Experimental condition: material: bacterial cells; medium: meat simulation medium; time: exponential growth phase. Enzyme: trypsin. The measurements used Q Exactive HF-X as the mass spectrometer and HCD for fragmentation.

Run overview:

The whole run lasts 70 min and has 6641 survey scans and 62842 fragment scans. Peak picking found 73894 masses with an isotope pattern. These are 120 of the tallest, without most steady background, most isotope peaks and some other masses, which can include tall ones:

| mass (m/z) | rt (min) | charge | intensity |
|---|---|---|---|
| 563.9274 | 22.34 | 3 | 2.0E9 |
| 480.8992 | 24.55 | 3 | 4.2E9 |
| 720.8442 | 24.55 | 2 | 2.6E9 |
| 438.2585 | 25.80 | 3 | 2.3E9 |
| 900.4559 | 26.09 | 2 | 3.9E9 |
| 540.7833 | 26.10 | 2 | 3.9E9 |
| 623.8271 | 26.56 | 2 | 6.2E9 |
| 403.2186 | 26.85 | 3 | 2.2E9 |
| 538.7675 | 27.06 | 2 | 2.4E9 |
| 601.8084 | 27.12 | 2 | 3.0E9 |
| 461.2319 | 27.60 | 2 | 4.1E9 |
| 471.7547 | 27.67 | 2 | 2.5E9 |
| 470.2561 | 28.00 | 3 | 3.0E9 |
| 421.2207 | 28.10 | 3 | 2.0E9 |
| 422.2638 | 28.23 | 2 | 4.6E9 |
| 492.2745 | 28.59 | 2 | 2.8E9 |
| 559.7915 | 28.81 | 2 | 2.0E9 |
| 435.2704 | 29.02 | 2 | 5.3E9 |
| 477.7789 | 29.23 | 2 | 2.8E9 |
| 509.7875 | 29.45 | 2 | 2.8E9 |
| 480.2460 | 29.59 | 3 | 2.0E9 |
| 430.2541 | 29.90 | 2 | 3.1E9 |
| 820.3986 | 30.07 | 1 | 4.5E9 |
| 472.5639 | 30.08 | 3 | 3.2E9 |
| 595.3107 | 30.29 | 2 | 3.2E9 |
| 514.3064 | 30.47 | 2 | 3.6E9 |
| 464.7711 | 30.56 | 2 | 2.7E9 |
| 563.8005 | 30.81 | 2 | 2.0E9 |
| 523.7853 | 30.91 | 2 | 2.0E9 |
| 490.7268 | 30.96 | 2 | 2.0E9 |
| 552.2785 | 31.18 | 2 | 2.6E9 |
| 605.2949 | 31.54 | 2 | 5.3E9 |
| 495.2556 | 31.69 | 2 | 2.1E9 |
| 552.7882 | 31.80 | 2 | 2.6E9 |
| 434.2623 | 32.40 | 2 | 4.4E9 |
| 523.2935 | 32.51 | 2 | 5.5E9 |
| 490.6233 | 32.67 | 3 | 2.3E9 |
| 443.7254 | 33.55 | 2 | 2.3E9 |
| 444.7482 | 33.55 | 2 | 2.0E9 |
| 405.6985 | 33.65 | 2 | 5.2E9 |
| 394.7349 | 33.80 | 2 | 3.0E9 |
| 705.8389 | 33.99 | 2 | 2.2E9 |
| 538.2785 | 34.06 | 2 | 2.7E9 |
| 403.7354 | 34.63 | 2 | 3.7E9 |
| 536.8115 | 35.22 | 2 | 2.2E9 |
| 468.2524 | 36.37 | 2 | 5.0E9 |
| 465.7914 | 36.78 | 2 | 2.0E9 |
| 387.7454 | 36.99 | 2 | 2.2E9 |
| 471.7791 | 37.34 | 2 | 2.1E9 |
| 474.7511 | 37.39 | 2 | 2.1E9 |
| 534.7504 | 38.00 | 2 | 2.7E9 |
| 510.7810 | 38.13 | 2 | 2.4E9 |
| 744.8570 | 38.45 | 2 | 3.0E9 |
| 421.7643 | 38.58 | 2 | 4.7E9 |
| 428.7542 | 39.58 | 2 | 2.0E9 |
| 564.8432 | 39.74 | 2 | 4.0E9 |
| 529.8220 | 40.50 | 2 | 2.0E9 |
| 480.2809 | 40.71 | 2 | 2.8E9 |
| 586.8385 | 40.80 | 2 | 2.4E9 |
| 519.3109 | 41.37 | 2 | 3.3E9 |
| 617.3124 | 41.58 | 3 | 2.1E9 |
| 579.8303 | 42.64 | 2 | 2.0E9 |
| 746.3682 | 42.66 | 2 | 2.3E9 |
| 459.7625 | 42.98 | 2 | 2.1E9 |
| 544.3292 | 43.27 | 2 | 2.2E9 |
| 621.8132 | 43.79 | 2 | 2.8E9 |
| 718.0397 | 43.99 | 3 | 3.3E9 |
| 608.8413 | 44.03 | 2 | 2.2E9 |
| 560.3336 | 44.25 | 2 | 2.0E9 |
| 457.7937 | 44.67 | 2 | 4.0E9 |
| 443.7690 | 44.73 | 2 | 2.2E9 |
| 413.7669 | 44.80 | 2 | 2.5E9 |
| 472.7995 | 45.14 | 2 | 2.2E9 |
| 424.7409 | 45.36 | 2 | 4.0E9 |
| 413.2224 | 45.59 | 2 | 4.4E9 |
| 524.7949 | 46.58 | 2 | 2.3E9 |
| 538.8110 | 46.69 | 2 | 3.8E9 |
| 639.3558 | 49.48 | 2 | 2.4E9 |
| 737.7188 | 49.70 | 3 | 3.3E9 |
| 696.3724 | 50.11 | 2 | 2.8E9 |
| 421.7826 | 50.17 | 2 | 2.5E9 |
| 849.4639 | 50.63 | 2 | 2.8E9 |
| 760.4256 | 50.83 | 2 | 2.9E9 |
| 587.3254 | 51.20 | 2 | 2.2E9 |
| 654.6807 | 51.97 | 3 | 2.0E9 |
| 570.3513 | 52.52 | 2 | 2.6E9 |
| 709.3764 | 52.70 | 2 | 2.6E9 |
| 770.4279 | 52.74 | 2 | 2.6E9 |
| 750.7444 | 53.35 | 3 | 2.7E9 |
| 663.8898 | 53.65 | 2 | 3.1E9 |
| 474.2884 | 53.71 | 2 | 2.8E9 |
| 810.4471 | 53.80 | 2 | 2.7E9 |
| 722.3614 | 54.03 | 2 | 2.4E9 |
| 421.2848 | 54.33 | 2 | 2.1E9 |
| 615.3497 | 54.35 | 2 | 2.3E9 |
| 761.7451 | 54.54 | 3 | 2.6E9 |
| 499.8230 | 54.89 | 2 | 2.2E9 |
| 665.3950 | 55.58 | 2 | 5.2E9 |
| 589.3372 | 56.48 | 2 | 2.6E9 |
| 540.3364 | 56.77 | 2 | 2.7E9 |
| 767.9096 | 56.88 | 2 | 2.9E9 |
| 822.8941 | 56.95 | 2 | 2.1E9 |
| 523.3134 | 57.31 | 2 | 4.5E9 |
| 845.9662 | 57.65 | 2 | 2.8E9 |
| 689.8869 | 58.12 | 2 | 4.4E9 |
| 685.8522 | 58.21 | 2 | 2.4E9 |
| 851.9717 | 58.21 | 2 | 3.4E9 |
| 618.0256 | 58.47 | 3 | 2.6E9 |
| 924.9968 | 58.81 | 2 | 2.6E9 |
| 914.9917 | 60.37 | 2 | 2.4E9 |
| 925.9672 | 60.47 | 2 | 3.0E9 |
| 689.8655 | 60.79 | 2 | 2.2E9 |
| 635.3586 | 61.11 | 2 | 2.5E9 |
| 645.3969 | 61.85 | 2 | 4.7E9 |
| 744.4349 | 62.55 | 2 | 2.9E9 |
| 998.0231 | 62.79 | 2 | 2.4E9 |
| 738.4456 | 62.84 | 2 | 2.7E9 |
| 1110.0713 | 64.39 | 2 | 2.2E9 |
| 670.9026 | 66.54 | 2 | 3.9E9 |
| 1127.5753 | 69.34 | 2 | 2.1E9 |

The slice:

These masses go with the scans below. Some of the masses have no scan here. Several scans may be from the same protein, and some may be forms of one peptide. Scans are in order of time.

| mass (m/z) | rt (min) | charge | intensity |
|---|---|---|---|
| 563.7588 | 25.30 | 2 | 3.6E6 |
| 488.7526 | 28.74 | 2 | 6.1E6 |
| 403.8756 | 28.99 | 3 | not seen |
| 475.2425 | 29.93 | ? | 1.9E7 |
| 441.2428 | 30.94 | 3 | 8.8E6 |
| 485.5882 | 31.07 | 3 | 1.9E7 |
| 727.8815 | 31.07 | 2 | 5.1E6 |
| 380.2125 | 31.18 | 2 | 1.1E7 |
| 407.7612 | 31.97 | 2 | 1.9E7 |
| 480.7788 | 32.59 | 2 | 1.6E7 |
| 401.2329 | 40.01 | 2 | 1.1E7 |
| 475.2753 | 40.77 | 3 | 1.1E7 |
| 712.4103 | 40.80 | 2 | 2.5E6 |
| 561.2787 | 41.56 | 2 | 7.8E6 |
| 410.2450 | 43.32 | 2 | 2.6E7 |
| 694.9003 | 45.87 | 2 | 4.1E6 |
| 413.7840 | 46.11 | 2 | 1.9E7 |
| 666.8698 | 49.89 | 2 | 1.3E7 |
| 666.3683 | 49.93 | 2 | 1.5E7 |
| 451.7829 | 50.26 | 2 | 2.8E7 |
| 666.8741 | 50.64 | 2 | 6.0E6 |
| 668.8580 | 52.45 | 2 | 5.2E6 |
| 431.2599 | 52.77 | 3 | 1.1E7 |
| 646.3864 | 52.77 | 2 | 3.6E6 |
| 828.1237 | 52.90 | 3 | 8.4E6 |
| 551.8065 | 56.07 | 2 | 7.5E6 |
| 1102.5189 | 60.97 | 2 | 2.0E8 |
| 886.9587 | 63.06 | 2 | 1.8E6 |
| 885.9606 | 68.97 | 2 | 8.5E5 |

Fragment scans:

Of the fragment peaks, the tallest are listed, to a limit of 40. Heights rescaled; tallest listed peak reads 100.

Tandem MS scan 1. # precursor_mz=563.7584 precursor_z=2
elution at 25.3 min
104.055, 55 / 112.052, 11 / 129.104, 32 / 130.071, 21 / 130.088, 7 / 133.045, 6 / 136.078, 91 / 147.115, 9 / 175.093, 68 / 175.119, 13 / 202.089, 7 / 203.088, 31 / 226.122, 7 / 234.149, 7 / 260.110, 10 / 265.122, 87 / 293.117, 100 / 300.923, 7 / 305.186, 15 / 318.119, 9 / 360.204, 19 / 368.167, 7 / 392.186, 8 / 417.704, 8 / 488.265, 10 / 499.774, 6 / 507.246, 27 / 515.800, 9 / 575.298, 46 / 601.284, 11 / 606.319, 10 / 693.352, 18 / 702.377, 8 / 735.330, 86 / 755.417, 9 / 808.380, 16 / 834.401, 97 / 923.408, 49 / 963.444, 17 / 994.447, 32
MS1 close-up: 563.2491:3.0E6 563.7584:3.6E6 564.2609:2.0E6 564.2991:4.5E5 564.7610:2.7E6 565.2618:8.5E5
Fragment assignments: 175.119 = y(1) +R, 360.204 = y(3) +GQ, 488.265 = y(4) +Q, 575.298 = y(5) +S, 735.330 = y(6) +C[Carbamidomethyl], 368.167 = y(6) 2+, 834.401 = y(7) +V, 417.704 = y(7) 2+, 963.444 = y(8) +E, 293.117 = b(2) +YE, 392.186 = b(3) +V, 265.122 = a(2), 260.110 = internal-VC[Carbamidomethyl], 133.045 = Imm-C(cam), 136.078 = Imm-Y
Suggested sequence: YEVC[Carbamidomethyl]SQGQR
Assignment confidence: 0.99
Source protein: ABC transporter ATP-binding protein (RAK27_10870, A0AAW9K096)

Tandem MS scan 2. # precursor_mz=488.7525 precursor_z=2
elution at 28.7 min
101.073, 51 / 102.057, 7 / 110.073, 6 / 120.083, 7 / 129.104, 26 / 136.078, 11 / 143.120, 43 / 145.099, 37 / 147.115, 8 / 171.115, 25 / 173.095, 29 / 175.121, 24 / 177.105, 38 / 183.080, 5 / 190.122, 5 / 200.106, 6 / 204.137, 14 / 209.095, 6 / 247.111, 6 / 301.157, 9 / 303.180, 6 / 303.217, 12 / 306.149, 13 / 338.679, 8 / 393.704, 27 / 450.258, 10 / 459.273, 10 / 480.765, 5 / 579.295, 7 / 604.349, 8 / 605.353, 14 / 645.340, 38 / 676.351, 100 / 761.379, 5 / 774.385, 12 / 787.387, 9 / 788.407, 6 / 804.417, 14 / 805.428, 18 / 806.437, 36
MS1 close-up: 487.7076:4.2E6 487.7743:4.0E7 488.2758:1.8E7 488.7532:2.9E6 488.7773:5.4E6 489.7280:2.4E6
Fragment assignments: 175.121 = y(1) +R, 303.180 = y(2) +Q, 579.295 = y(4) +EF, 676.351 = y(5) +P, 338.679 = y(5) 2+, 804.417 = y(6) +Q, 173.095 = b(2) +TA, 301.157 = b(3) +Q, 787.387 = y(6)-NH3, 393.704 = y(6)-H2O 2+, 145.099 = a(2), 101.073 = Imm-Q, 102.057 = Imm-E, 120.083 = Imm-F
Suggested sequence: TAQPEFQR
Assignment confidence: 0.95
Source protein: MurR/RpiR family transcriptional regulator (RAK27_12180, A0AAW9K837)

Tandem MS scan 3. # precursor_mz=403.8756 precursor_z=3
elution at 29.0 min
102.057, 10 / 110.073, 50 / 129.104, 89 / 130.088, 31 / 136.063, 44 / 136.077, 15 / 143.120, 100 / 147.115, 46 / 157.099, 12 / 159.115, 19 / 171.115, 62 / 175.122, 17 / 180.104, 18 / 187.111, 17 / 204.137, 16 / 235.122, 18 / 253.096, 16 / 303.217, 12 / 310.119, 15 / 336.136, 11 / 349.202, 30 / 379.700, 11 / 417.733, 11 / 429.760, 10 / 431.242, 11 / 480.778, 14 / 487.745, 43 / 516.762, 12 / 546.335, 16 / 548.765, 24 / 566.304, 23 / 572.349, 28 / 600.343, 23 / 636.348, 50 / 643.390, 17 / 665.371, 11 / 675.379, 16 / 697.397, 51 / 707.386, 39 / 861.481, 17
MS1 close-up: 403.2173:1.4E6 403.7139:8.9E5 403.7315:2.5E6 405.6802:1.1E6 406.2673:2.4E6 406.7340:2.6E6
Fragment assignments: 147.115 = y(1) +K, 600.343 = y(5), 697.397 = y(6) +P, 349.202 = y(6) 2+, 417.733 = y(7) 2+ +H, 548.765 = y(9) 2+ +M[Oxidation]D, 129.104 = y(1)-H2O, 130.088 = y(1)-NH3, 516.762 = y(9)-CH4SO 2+, 102.057 = Imm-E, 110.073 = Imm-H
Suggested sequence: LM[Oxidation]DHPPENLK
Assignment confidence: 0.99
Source protein: Glycosyltransferase family 4 protein (RAK27_07430, A0AAW9JV64)

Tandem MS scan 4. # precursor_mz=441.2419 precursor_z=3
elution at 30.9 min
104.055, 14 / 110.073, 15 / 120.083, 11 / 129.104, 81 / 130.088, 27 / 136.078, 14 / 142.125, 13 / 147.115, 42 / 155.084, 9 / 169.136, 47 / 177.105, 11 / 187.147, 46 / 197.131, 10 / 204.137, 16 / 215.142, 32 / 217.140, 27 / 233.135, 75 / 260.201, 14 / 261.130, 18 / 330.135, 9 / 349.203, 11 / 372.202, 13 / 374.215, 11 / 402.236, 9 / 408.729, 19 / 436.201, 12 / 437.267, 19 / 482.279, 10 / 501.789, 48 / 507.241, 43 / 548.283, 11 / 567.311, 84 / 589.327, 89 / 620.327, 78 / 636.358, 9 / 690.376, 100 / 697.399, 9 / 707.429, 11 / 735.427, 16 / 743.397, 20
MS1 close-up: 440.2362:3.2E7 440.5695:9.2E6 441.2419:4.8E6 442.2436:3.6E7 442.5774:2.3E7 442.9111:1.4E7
Compared with scan 3, this peptide measures about 112.10 Da heavier. Shared peaks include scan 3's y(1), y(6) and y(6) 2+.
Fragment assignments: 147.115 = y(1) +K, 260.201 = y(2) +L, 697.399 = y(6), 349.203 = y(6) 2+, 130.088 = y(1)-NH3, 408.729 = y(7)-H2O 2+, 104.055 = Imm-M, 110.073 = Imm-H
Suggested sequence: KLMDHPPENLK
Assignment confidence: 0.90
Source protein: Glycosyltransferase family 4 protein (RAK27_07430, A0AAW9JV64)

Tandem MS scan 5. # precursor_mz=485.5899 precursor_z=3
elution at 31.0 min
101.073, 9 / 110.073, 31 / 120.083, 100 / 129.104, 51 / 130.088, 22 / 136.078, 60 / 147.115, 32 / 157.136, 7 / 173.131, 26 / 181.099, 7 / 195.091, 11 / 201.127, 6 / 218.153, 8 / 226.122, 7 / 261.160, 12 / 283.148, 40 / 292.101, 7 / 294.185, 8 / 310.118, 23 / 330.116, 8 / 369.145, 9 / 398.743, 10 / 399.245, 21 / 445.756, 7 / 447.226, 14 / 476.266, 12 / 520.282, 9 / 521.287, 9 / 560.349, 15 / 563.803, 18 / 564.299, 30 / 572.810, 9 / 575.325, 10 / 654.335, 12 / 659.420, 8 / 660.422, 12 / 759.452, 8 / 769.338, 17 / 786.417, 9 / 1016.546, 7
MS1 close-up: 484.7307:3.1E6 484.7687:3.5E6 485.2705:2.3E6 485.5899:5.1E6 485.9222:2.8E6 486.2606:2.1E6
Fragment assignments: 147.115 = y(1) +K, 261.160 = y(2) +N, 447.226 = y(4) +GE, 575.325 = y(5) +K, 759.452 = y(7) +AL, 1016.546 = y(9) +EQ, 572.810 = y(10) 2+ +Q, 129.104 = y(1)-H2O, 130.088 = y(1)-NH3, 563.803 = y(10)-H2O 2+, 564.299 = y(10)-NH3 2+, 283.148 = a(2), 101.073 = Imm-Q, 120.083 = Imm-F, 136.078 = Imm-Y
Suggested sequence: FYQEQALKGENK
Assignment confidence: 0.99
Source protein: Glycosyltransferase family 4 protein (RAK27_07430, A0AAW9JV64)

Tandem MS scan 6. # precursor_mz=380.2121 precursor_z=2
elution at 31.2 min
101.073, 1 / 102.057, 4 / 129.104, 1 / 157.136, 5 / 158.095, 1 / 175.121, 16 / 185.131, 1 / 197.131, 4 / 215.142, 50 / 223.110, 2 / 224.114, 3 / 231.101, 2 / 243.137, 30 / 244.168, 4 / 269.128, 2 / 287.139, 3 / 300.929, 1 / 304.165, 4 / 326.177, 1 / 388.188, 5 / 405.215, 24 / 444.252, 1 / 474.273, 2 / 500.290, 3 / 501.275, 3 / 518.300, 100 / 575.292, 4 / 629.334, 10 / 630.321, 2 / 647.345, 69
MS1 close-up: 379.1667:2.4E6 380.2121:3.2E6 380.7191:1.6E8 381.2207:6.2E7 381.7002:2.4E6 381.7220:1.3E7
Fragment assignments: 244.168 = y(2) +PK, 444.252 = y(4) +AE, 575.292 = y(5) +M, 185.131 = b(2) +AL, 157.136 = a(2)
Suggested sequence: ALMAEPK
Assignment confidence: 0.90
Source protein: ABC transporter ATP-binding protein (RAK27_10870, A0AAW9K096)

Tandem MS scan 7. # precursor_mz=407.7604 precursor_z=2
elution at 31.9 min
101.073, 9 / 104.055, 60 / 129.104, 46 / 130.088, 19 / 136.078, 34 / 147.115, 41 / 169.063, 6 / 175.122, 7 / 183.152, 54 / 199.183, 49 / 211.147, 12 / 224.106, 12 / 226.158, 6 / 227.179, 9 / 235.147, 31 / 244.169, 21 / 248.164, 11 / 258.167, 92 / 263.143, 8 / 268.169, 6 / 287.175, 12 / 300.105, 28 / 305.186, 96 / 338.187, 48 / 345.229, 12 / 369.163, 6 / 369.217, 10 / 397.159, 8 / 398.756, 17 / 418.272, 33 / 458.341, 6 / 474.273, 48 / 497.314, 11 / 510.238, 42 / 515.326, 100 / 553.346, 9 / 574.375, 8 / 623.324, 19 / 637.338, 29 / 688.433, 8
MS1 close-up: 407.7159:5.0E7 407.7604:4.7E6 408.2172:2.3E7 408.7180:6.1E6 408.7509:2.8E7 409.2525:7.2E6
Fragment assignments: 147.115 = y(1) +K, 244.169 = y(2) +P, 130.088 = y(1)-NH3, 398.756 = prec-H2O 2+
Suggested sequence: ESIKIPK
Assignment confidence: 0.90
Source protein: Glycosyltransferase family 4 protein (RAK27_07430, A0AAW9JV64)

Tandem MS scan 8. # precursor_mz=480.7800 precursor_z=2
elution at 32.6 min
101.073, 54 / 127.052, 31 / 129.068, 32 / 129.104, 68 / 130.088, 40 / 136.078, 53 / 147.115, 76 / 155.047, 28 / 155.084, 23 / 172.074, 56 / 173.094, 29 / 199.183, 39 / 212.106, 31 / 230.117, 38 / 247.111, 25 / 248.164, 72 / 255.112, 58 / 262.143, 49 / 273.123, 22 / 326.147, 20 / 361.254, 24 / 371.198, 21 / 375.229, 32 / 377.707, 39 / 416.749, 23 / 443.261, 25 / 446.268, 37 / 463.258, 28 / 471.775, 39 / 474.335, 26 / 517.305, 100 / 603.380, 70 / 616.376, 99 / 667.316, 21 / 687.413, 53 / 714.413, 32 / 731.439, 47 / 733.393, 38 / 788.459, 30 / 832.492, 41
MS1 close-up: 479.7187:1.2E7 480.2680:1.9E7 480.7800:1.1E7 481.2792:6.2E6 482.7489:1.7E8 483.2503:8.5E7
Fragment assignments: 147.115 = y(1) +K, 248.164 = y(2) +T, 361.254 = y(3) +I, 474.335 = y(4) +L, 603.380 = y(5) +E, 731.439 = y(6) +Q, 832.492 = y(7) +T, 416.749 = y(7) 2+, 129.068 = b(2) +GA, 230.117 = b(3) +T, 129.104 = y(1)-H2O, 130.088 = y(1)-NH3, 714.413 = y(6)-NH3, 443.261 = y(8)-H2O 2+, 212.106 = b(3)-H2O, 101.073 = a(2), 471.775 = prec-H2O 2+, 371.198 = internal-QEL
Suggested sequence: GATQELITK
Assignment confidence: 0.95
Source protein: ABC transporter ATP-binding protein (RAK27_10870, A0AAW9K096)
Likely interfering peptide: GNTAVAAIDK (2+, m/z 480.27): 172.074 = b(2), 262.143 = y(2), 273.123 = b(3), 375.229 = y(3), 446.268 = y(4), 517.305 = y(5), 616.376 = y(6), 687.413 = y(7), 788.459 = y(8)

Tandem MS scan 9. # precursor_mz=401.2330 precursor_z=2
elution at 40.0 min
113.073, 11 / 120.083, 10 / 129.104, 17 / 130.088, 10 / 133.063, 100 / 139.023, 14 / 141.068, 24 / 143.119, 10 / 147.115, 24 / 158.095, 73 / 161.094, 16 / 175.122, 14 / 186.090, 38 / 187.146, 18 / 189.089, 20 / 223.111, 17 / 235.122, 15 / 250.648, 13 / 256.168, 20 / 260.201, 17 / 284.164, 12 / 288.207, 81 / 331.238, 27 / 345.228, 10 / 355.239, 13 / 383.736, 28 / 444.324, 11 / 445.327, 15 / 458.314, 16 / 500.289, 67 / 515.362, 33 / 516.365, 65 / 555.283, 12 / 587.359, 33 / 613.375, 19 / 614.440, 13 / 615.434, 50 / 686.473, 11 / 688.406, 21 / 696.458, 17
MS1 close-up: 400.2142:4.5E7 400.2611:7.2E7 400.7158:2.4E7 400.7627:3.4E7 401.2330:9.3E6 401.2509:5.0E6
Fragment assignments: 175.122 = y(1) +R, 288.207 = y(2) +L, 500.289 = y(4) +PD, 250.648 = y(4) 2+, 613.375 = y(5) +L, 189.089 = b(2) +TS, 158.095 = y(1)-NH3, 284.164 = b(3)-H2O, 161.094 = a(2)
Suggested sequence: TSLPDLR
Assignment confidence: 0.95
Source protein: ABC transporter ATP-binding protein (RAK27_10870, A0AAW9K096)

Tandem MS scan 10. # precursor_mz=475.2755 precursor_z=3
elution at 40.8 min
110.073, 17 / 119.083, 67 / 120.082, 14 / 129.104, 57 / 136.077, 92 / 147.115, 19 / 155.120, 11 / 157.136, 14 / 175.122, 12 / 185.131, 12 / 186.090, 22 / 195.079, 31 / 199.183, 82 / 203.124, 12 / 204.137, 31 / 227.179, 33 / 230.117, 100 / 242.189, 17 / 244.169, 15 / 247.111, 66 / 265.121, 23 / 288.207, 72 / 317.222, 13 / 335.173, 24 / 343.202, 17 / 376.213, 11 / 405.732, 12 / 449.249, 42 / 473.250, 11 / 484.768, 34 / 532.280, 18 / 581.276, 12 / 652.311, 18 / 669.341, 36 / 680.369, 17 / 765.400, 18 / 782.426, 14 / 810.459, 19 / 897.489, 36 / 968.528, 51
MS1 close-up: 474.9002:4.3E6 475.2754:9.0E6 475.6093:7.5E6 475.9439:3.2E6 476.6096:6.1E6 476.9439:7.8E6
Fragment assignments: 147.115 = y(1) +K, 204.137 = y(2) +G, 317.222 = y(3) +I, 810.459 = y(8), 405.732 = y(8) 2+, 897.489 = y(9) +S, 449.249 = y(9) 2+, 968.528 = y(10) +A, 484.768 = y(10) 2+, 230.117 = b(2) +TQ, 343.202 = b(3) +L, 129.104 = y(1)-H2O, 110.073 = Imm-H
Suggested sequence: TQLIASGGEHLIGK
Assignment confidence: 0.99
Source protein: ABC transporter ATP-binding protein (RAK27_10870, A0AAW9K096)

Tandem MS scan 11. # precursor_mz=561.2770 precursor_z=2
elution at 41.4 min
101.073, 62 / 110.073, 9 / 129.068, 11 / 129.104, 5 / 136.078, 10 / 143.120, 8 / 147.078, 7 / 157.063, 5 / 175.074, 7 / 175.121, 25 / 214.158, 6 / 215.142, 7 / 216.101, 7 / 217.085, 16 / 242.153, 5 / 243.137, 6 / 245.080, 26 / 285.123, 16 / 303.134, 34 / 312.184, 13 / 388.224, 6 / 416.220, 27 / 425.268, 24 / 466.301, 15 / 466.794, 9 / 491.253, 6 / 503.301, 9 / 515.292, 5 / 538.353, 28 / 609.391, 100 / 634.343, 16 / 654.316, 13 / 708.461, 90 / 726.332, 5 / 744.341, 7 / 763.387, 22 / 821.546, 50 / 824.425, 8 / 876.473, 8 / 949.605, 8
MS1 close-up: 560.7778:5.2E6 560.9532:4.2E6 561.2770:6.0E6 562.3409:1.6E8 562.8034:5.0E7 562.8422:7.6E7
Fragment assignments: 175.121 = y(1) +R, 503.301 = y(4) +TIN, 634.343 = y(5) +M, 763.387 = y(6) +E, 876.473 = y(7) +I, 245.080 = b(2) +DE, 217.085 = a(2)
Suggested sequence: DEIEMTINR picked at isotope +1
Assignment confidence: 0.99
Source protein: Glycosyltransferase family 4 protein (RAK27_07430, A0AAW9JV64)

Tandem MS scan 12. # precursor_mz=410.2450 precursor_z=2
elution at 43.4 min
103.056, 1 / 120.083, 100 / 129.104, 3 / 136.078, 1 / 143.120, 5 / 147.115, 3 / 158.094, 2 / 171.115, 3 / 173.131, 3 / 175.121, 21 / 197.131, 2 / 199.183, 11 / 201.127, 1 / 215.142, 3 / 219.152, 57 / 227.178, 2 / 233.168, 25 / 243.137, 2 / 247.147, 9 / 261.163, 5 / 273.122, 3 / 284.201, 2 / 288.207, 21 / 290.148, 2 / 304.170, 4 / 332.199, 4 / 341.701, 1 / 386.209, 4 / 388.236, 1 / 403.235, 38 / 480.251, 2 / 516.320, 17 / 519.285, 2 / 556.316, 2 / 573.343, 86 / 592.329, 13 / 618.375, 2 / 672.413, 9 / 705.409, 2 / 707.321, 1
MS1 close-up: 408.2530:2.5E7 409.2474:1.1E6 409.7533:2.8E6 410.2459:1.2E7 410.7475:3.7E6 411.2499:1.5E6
Fragment assignments: 175.121 = y(1) +R, 290.148 = y(2) +D, 403.235 = y(3) +I, 516.320 = y(4) +I, 573.343 = y(5) +G, 672.413 = y(6) +V, 247.147 = b(2) +FV, 304.170 = b(3) +G, 158.094 = y(1)-NH3, 273.122 = y(2)-NH3, 386.209 = y(3)-NH3, 556.316 = y(5)-NH3, 219.152 = a(2), 143.120 = internal-GI-CO, 171.115 = internal-GI, 199.183 = internal-II-CO, 227.178 = internal-II, 284.201 = internal-GII, 120.083 = Imm-F
Suggested sequence: FVGIIDR
Assignment confidence: 0.99
Source protein: Glycosyltransferase family 4 protein (RAK27_07430, A0AAW9JV64)

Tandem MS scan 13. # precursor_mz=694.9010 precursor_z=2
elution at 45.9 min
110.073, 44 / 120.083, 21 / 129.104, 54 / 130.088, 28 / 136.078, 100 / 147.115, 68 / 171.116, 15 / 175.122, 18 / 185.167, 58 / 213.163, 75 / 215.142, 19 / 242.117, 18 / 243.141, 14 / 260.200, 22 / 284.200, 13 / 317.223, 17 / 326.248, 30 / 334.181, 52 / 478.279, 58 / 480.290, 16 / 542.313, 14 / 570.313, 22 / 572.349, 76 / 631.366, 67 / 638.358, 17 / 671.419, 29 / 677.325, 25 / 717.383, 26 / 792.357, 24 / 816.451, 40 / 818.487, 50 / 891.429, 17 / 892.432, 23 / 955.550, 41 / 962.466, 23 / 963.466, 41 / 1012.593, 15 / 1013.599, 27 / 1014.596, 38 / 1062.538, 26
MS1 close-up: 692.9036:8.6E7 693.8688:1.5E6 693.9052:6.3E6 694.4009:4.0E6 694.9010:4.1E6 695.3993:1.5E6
Fragment assignments: 147.115 = y(1) +K, 260.200 = y(2) +L, 572.349 = y(5) +PNT, 671.419 = y(6) +V, 818.487 = y(7) +F, 955.550 = y(8) +H, 478.279 = y(8) 2+, 171.116 = b(2) +IG, 334.181 = b(3) +Y, 570.313 = b(5) +VH, 717.383 = b(6) +F, 816.451 = b(7) +V, 129.104 = y(1)-H2O, 130.088 = y(1)-NH3, 542.313 = a(5), 215.142 = internal-TL, 110.073 = Imm-H, 120.083 = Imm-F, 136.078 = Imm-Y
Suggested sequence: IGYVHFVPNTLK picked at isotope +1
Assignment confidence: 0.99
Source protein: Glycosyltransferase family 4 protein (RAK27_07430, A0AAW9JV64)

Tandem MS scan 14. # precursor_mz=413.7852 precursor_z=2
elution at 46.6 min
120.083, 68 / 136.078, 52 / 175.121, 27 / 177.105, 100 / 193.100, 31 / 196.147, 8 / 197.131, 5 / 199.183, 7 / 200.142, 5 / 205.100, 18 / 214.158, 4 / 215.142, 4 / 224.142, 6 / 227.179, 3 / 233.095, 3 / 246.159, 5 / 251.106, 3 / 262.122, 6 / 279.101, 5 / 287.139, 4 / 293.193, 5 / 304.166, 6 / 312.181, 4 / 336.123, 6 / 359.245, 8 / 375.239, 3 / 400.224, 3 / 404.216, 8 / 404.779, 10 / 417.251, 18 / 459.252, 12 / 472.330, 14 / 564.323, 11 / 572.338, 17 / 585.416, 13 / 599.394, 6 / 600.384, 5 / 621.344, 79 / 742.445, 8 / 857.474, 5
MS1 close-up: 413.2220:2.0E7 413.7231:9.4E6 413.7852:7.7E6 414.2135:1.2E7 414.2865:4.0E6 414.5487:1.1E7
Fragment assignments: 175.121 = y(1) +R, 246.159 = y(2) +A, 359.245 = y(3) +I, 472.330 = y(4) +L, 585.416 = y(5) +I, 224.142 = b(2)-H2O, 214.158 = a(2), 404.779 = prec-H2O 2+
Suggested sequence: QLILIAR
Assignment confidence: 0.90
Source protein: ABC transporter ATP-binding protein (RAK27_10870, A0AAW9K096)

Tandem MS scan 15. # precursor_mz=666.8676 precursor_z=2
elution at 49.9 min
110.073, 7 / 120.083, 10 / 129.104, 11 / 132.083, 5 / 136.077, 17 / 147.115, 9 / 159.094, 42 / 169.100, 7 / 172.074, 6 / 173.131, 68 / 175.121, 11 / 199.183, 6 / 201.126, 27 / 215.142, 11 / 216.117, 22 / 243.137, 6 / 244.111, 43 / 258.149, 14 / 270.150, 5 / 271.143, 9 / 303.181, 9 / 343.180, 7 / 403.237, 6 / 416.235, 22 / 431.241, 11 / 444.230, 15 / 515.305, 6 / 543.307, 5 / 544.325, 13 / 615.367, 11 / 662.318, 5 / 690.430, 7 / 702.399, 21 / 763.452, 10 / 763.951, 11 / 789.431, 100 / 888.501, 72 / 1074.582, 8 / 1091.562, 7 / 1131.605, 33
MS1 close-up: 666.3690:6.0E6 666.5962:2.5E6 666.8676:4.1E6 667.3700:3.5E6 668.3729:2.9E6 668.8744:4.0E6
Fragment assignments: 175.121 = y(1) +R, 303.181 = y(2) +Q, 431.241 = y(3) +Q, 544.325 = y(4) +L, 615.367 = y(5) +A, 702.399 = y(6) +S, 789.431 = y(7) +S, 888.501 = y(8) +V, 1074.582 = y(9) +W, 1131.605 = y(10) +G, 201.126 = b(2) +SI, 258.149 = b(3) +G, 444.230 = b(4) +W, 173.131 = a(2), 416.235 = a(4), 216.117 = internal-GW-CO, 244.111 = internal-GW, 343.180 = internal-GWV, 159.094 = Imm-W
Suggested sequence: SIGWVSSALQQR picked at isotope +1
Assignment confidence: 0.99
Source protein: ABC transporter ATP-binding protein (RAK27_10870, A0AAW9K096)

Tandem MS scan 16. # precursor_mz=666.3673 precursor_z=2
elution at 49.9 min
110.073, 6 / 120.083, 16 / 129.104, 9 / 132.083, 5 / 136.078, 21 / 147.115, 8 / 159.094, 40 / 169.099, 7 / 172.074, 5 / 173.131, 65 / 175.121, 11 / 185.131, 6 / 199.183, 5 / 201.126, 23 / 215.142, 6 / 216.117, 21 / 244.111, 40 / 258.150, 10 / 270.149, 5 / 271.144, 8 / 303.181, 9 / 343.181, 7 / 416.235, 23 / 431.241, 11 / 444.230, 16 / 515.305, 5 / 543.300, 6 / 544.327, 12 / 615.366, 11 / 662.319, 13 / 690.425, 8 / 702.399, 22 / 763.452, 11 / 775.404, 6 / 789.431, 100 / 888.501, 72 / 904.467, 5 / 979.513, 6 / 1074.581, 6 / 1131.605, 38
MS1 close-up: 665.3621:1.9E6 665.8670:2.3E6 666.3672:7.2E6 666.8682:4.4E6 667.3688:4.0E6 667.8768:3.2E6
Fragment assignments: 175.121 = y(1) +R, 303.181 = y(2) +Q, 431.241 = y(3) +Q, 544.327 = y(4) +L, 615.366 = y(5) +A, 702.399 = y(6) +S, 789.431 = y(7) +S, 888.501 = y(8) +V, 1074.581 = y(9) +W, 1131.605 = y(10) +G, 201.126 = b(2) +SI, 258.150 = b(3) +G, 444.230 = b(4) +W, 543.300 = b(5) +V, 173.131 = a(2), 416.235 = a(4), 515.305 = a(5), 185.131 = internal-AL, 216.117 = internal-GW-CO, 244.111 = internal-GW, 343.181 = internal-GWV, 159.094 = Imm-W
Suggested sequence: SIGWVSSALQQR
Assignment confidence: 0.99
Source protein: ABC transporter ATP-binding protein (RAK27_10870, A0AAW9K096)

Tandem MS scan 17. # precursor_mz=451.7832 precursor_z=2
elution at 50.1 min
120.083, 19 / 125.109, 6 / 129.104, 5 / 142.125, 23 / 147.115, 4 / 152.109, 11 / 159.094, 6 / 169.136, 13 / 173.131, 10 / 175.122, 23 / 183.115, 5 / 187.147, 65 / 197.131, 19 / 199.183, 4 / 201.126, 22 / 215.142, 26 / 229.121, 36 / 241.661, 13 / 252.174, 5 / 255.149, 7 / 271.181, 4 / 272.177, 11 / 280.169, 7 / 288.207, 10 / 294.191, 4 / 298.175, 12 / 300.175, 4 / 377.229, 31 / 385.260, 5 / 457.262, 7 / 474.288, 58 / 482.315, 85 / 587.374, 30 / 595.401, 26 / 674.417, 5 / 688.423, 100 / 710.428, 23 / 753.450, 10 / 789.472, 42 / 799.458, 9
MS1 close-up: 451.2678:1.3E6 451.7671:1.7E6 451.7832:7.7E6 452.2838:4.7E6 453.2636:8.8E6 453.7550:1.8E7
Fragment assignments: 175.122 = y(1) +R, 288.207 = y(2) +I, 474.288 = y(3) +W, 587.374 = y(4) +I, 294.191 = y(4) 2+, 688.423 = y(5) +T, 789.472 = y(6) +T, 215.142 = b(2) +LT, 271.181 = y(2)-NH3, 457.262 = y(3)-NH3, 197.131 = b(2)-H2O, 710.428 = b(6)-H2O, 187.147 = a(2), 272.177 = internal-IW-CO, 300.175 = internal-IW, 159.094 = Imm-W
Suggested sequence: LTTIWIR
Assignment confidence: 0.99
Source protein: Glycosyltransferase family 4 protein (RAK27_07430, A0AAW9JV64)

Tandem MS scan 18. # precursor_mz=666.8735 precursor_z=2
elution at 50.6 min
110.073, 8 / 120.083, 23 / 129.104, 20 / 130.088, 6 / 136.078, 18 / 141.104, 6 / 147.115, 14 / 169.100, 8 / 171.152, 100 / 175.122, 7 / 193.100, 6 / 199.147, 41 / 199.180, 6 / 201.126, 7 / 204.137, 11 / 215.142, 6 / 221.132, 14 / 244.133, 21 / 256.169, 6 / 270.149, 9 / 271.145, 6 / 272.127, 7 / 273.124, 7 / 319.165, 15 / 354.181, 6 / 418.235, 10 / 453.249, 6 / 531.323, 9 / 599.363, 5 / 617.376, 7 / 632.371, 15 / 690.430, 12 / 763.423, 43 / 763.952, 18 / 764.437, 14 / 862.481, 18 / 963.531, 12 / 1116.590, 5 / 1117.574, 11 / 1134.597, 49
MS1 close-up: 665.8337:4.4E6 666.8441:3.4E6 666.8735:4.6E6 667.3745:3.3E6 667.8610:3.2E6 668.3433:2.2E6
Fragment assignments: 147.115 = y(1) +K, 204.137 = y(2) +G, 319.165 = y(3) +D, 418.235 = y(4) +V, 531.323 = y(5) +L, 632.371 = y(6) +T, 862.481 = y(8) +VM, 963.531 = y(9) +T, 1134.597 = y(11) +GN, 199.147 = b(2) +VV, 256.169 = b(3) +G, 129.104 = y(1)-H2O, 130.088 = y(1)-NH3, 1116.590 = y(11)-H2O, 1117.574 = y(11)-NH3, 453.249 = b(5)-H2O, 171.152 = a(2), 201.126 = internal-TV, 215.142 = internal-TL, 271.145 = internal-VGN, 272.127 = internal-VDG, 273.124 = internal-GNT
Suggested sequence: VVGNTVMTLVDGK
Assignment confidence: 0.99
Source protein: Dihydroorotase (pyrC, A0AAW9JZ72)

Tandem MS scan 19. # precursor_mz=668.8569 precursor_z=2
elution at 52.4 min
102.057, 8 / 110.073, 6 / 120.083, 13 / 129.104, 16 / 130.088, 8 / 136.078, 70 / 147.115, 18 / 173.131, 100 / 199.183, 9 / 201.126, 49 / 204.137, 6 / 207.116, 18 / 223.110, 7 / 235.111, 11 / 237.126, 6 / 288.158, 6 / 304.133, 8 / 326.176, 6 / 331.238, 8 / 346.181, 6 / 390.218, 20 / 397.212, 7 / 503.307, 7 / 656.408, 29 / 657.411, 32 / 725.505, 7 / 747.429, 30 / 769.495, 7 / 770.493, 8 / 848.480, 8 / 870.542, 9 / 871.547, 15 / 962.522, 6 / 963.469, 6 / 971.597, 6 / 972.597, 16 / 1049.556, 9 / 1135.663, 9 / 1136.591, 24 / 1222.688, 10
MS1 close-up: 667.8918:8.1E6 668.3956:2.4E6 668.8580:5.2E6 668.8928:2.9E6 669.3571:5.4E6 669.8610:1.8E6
Fragment assignments: 147.115 = y(1) +K, 390.218 = y(3) +GW, 503.307 = y(4) +I, 747.429 = y(6) +PF, 848.480 = y(7) +T, 962.522 = y(8) +N, 1049.556 = y(9) +S, 1136.591 = y(10) +S, 201.126 = b(2) +SL, 288.158 = b(3) +S, 129.104 = y(1)-H2O, 130.088 = y(1)-NH3, 173.131 = a(2), 346.181 = internal-TPF, 120.083 = Imm-F
Suggested sequence: SLSSNTPFIGWK
Assignment confidence: 0.99
Source protein: Dihydroorotase (pyrC, A0AAW9JZ72)
Likely interfering peptide: ISYTTLPEVALK (2+, m/z 667.89): 331.238 = y(3), 656.408 = y(6), 769.495 = y(7), 870.542 = y(8)

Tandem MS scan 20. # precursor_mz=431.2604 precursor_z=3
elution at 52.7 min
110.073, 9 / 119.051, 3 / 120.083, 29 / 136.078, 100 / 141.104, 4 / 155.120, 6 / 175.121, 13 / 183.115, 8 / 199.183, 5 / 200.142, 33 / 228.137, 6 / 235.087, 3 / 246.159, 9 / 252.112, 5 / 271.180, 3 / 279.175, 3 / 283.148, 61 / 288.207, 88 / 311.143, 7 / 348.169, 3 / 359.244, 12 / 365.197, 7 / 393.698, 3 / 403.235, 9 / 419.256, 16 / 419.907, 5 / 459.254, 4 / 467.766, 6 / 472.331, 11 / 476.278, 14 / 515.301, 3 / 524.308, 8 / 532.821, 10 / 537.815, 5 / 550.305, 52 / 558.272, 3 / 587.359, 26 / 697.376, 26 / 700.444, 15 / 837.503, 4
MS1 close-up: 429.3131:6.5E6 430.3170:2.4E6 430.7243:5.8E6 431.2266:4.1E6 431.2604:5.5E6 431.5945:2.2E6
Fragment assignments: 175.121 = y(1) +R, 246.159 = y(2) +A, 359.244 = y(3) +L, 472.331 = y(4) +I, 587.359 = y(5) +D, 700.444 = y(6) +I, 837.503 = y(7) +H, 419.256 = y(7) 2+, 476.278 = y(8) 2+ +N, 532.821 = y(9) 2+ +L, 228.137 = b(2) +NL, 467.766 = y(8)-NH3 2+, 524.308 = y(9)-NH3 2+, 515.301 = b(9)-NH3 2+, 200.142 = a(2), 365.197 = internal-LNH, 110.073 = Imm-H
Suggested sequence: NLLNHIDILAR
Assignment confidence: 0.99
Source protein: ABC transporter ATP-binding protein (RAK27_10870, A0AAW9K096)

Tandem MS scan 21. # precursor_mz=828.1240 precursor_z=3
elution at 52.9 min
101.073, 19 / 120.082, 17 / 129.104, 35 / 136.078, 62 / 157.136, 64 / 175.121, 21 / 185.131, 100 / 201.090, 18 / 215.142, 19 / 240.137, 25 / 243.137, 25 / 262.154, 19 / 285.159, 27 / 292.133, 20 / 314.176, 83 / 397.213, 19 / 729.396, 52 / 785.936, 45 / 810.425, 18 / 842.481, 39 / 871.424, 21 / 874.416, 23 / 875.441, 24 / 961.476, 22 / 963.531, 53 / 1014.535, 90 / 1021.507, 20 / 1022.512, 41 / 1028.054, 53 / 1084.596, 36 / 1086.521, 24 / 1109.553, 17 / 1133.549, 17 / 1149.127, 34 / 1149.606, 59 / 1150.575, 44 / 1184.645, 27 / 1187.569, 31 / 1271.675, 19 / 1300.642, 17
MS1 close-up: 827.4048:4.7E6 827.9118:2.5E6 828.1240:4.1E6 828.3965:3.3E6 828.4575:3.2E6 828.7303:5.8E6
Fragment assignments: -
Suggested sequence: none found

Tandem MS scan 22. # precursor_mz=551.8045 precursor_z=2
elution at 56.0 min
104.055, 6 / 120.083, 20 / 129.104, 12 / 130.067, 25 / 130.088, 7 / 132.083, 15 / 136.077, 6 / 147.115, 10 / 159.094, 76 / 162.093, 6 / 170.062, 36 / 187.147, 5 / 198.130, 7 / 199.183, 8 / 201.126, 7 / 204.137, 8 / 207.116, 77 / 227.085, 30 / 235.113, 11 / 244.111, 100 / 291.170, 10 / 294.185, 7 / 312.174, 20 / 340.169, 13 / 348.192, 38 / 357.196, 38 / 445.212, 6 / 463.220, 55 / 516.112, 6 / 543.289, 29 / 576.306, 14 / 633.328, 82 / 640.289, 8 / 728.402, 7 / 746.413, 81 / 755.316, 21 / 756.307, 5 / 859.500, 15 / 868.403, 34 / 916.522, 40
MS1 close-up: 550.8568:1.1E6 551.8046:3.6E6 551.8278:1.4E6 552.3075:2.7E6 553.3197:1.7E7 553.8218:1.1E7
Fragment assignments: 147.115 = y(1) +K, 204.137 = y(2) +G, 291.170 = y(3) +S, 348.192 = y(4) +G, 463.220 = y(5) +N[Deamidated], 576.306 = y(6) +L, 633.328 = y(7) +G, 746.413 = y(8) +L, 859.500 = y(9) +I, 916.522 = y(10) +G, 244.111 = b(2) +WG, 357.196 = b(3) +I, 129.104 = y(1)-H2O, 130.088 = y(1)-NH3, 445.212 = y(5)-H2O, 728.402 = y(8)-H2O, 543.289 = prec-NH3 2+, 159.094 = Imm-W
Suggested sequence: WGILGLN[Deamidated]GSGK
Assignment confidence: 0.99
Source protein: ABC transporter ATP-binding protein (RAK27_10870, A0AAW9K096)

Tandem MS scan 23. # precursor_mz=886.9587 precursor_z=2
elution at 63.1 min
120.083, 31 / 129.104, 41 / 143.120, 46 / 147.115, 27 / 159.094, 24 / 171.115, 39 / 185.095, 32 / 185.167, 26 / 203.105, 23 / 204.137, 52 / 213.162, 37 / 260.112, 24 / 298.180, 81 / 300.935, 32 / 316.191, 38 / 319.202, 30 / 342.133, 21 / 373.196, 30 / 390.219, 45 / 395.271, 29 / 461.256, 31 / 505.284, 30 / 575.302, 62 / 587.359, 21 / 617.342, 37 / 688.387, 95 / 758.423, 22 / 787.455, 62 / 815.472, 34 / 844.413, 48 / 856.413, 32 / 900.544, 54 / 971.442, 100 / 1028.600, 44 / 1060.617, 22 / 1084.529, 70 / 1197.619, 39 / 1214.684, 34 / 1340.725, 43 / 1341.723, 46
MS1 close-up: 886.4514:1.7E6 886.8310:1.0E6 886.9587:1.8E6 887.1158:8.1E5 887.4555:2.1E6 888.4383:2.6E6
Fragment assignments: 147.115 = y(1) +K, 319.202 = y(3) +AT, 505.284 = y(4) +W, 856.413 = y(7) +GYM, 971.442 = y(8) +N[Deamidated], 1084.529 = y(9) +I, 1197.619 = y(10) +L, 203.105 = b(2) +TT, 316.191 = b(3) +L, 129.104 = y(1)-H2O, 185.095 = b(2)-H2O, 298.180 = b(3)-H2O, 373.196 = internal-LMQ, 159.094 = Imm-W
Suggested sequence: TTLMQLIN[Deamidated]GYMWATK picked at isotope +1
Assignment confidence: 0.90
Source protein: ABC transporter ATP-binding protein (RAK27_10870, A0AAW9K096)

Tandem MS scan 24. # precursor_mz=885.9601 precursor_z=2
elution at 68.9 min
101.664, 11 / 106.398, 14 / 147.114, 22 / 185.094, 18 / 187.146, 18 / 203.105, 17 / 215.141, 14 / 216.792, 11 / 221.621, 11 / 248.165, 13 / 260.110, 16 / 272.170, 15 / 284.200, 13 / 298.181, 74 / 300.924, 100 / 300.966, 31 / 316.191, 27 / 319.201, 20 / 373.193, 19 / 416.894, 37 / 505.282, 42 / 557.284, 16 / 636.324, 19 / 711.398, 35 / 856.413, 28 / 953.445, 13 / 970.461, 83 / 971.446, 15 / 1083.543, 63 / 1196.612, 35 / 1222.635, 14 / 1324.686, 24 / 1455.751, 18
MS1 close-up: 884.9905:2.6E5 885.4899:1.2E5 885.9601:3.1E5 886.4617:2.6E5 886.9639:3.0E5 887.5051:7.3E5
Fragment assignments: 147.114 = y(1) +K, 248.165 = y(2) +T, 319.201 = y(3) +A, 505.282 = y(4) +W, 636.324 = y(5) +M, 856.413 = y(7) +GY, 970.461 = y(8) +N, 1083.543 = y(9) +I, 1324.686 = y(11) +QL, 203.105 = b(2) +TT, 316.191 = b(3) +L, 185.094 = b(2)-H2O, 298.181 = b(3)-H2O, 557.284 = b(5)-H2O, 187.146 = internal-TL-CO, 215.141 = internal-TL, 260.110 = internal-MQ, 373.193 = internal-LMQ
Suggested sequence: TTLMQLINGYMWATK
Assignment confidence: 0.99
Source protein: ABC transporter ATP-binding protein (RAK27_10870, A0AAW9K096)

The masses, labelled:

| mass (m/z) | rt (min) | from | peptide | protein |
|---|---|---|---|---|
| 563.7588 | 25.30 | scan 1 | YEVC[Carbamidomethyl]SQGQR | ABC transporter ATP-binding protein (A0AAW9K096) |
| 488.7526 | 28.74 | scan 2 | TAQPEFQR | MurR/RpiR family transcriptional regulator (A0AAW9K837) |
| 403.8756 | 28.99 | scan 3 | LM[Oxidation]DHPPENLK | Glycosyltransferase family 4 protein (A0AAW9JV64) |
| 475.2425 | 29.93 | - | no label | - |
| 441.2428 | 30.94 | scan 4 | KLMDHPPENLK | Glycosyltransferase family 4 protein (A0AAW9JV64) |
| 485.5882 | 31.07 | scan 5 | FYQEQALKGENK | Glycosyltransferase family 4 protein (A0AAW9JV64) |
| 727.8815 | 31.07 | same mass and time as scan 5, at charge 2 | FYQEQALKGENK | Glycosyltransferase family 4 protein (A0AAW9JV64) |
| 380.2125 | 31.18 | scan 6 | ALMAEPK | ABC transporter ATP-binding protein (A0AAW9K096) |
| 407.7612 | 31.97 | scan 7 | ESIKIPK | Glycosyltransferase family 4 protein (A0AAW9JV64) |
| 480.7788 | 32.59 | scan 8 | GATQELITK | ABC transporter ATP-binding protein (A0AAW9K096) |
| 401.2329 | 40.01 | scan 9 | TSLPDLR | ABC transporter ATP-binding protein (A0AAW9K096) |
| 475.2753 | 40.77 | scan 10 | TQLIASGGEHLIGK | ABC transporter ATP-binding protein (A0AAW9K096) |
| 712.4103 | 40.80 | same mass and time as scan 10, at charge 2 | TQLIASGGEHLIGK | ABC transporter ATP-binding protein (A0AAW9K096) |
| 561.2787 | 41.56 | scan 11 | DEIEMTINR picked at isotope +1 | Glycosyltransferase family 4 protein (A0AAW9JV64) |
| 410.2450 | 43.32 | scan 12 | FVGIIDR | Glycosyltransferase family 4 protein (A0AAW9JV64) |
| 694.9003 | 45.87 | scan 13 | IGYVHFVPNTLK picked at isotope +1 | Glycosyltransferase family 4 protein (A0AAW9JV64) |
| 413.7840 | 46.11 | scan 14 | QLILIAR | ABC transporter ATP-binding protein (A0AAW9K096) |
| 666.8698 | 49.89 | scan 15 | SIGWVSSALQQR picked at isotope +1 | ABC transporter ATP-binding protein (A0AAW9K096) |
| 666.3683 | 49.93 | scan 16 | SIGWVSSALQQR | ABC transporter ATP-binding protein (A0AAW9K096) |
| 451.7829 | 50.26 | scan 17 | LTTIWIR | Glycosyltransferase family 4 protein (A0AAW9JV64) |
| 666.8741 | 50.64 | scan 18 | VVGNTVMTLVDGK | pyrC |
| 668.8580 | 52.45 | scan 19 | SLSSNTPFIGWK | pyrC |
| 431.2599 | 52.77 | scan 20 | NLLNHIDILAR | ABC transporter ATP-binding protein (A0AAW9K096) |
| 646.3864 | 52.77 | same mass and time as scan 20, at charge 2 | NLLNHIDILAR | ABC transporter ATP-binding protein (A0AAW9K096) |
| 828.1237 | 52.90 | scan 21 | no label | - |
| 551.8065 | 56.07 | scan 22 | WGILGLN[Deamidated]GSGK | ABC transporter ATP-binding protein (A0AAW9K096) |
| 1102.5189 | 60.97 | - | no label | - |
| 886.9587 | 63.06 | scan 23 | TTLMQLIN[Deamidated]GYMWATK picked at isotope +1 | ABC transporter ATP-binding protein (A0AAW9K096) |
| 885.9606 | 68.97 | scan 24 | TTLMQLINGYMWATK | ABC transporter ATP-binding protein (A0AAW9K096) |

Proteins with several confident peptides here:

- Scans 1, 6, 8, 9, 10, 14, 15, 16, 20, 22, 23 and 24: 10 peptides of ABC transporter ATP-binding protein (RAK27_10870, A0AAW9K096). These scans cover residues 30-55, 68-74, 76-87, 122-135, 137-159, 177-187 and 223-231 of its 260 residues.
- Scans 3, 4, 5, 7, 11, 12, 13 and 17: 8 peptides of Glycosyltransferase family 4 protein (RAK27_07430, A0AAW9JV64). These scans cover residues 35-43, 73-91, 215-232 and 326-344 of its 352 residues.
- Scans 18 and 19: 2 peptides of Dihydroorotase (pyrC, A0AAW9JZ72). These scans cover residues 397-421 of its 425 residues.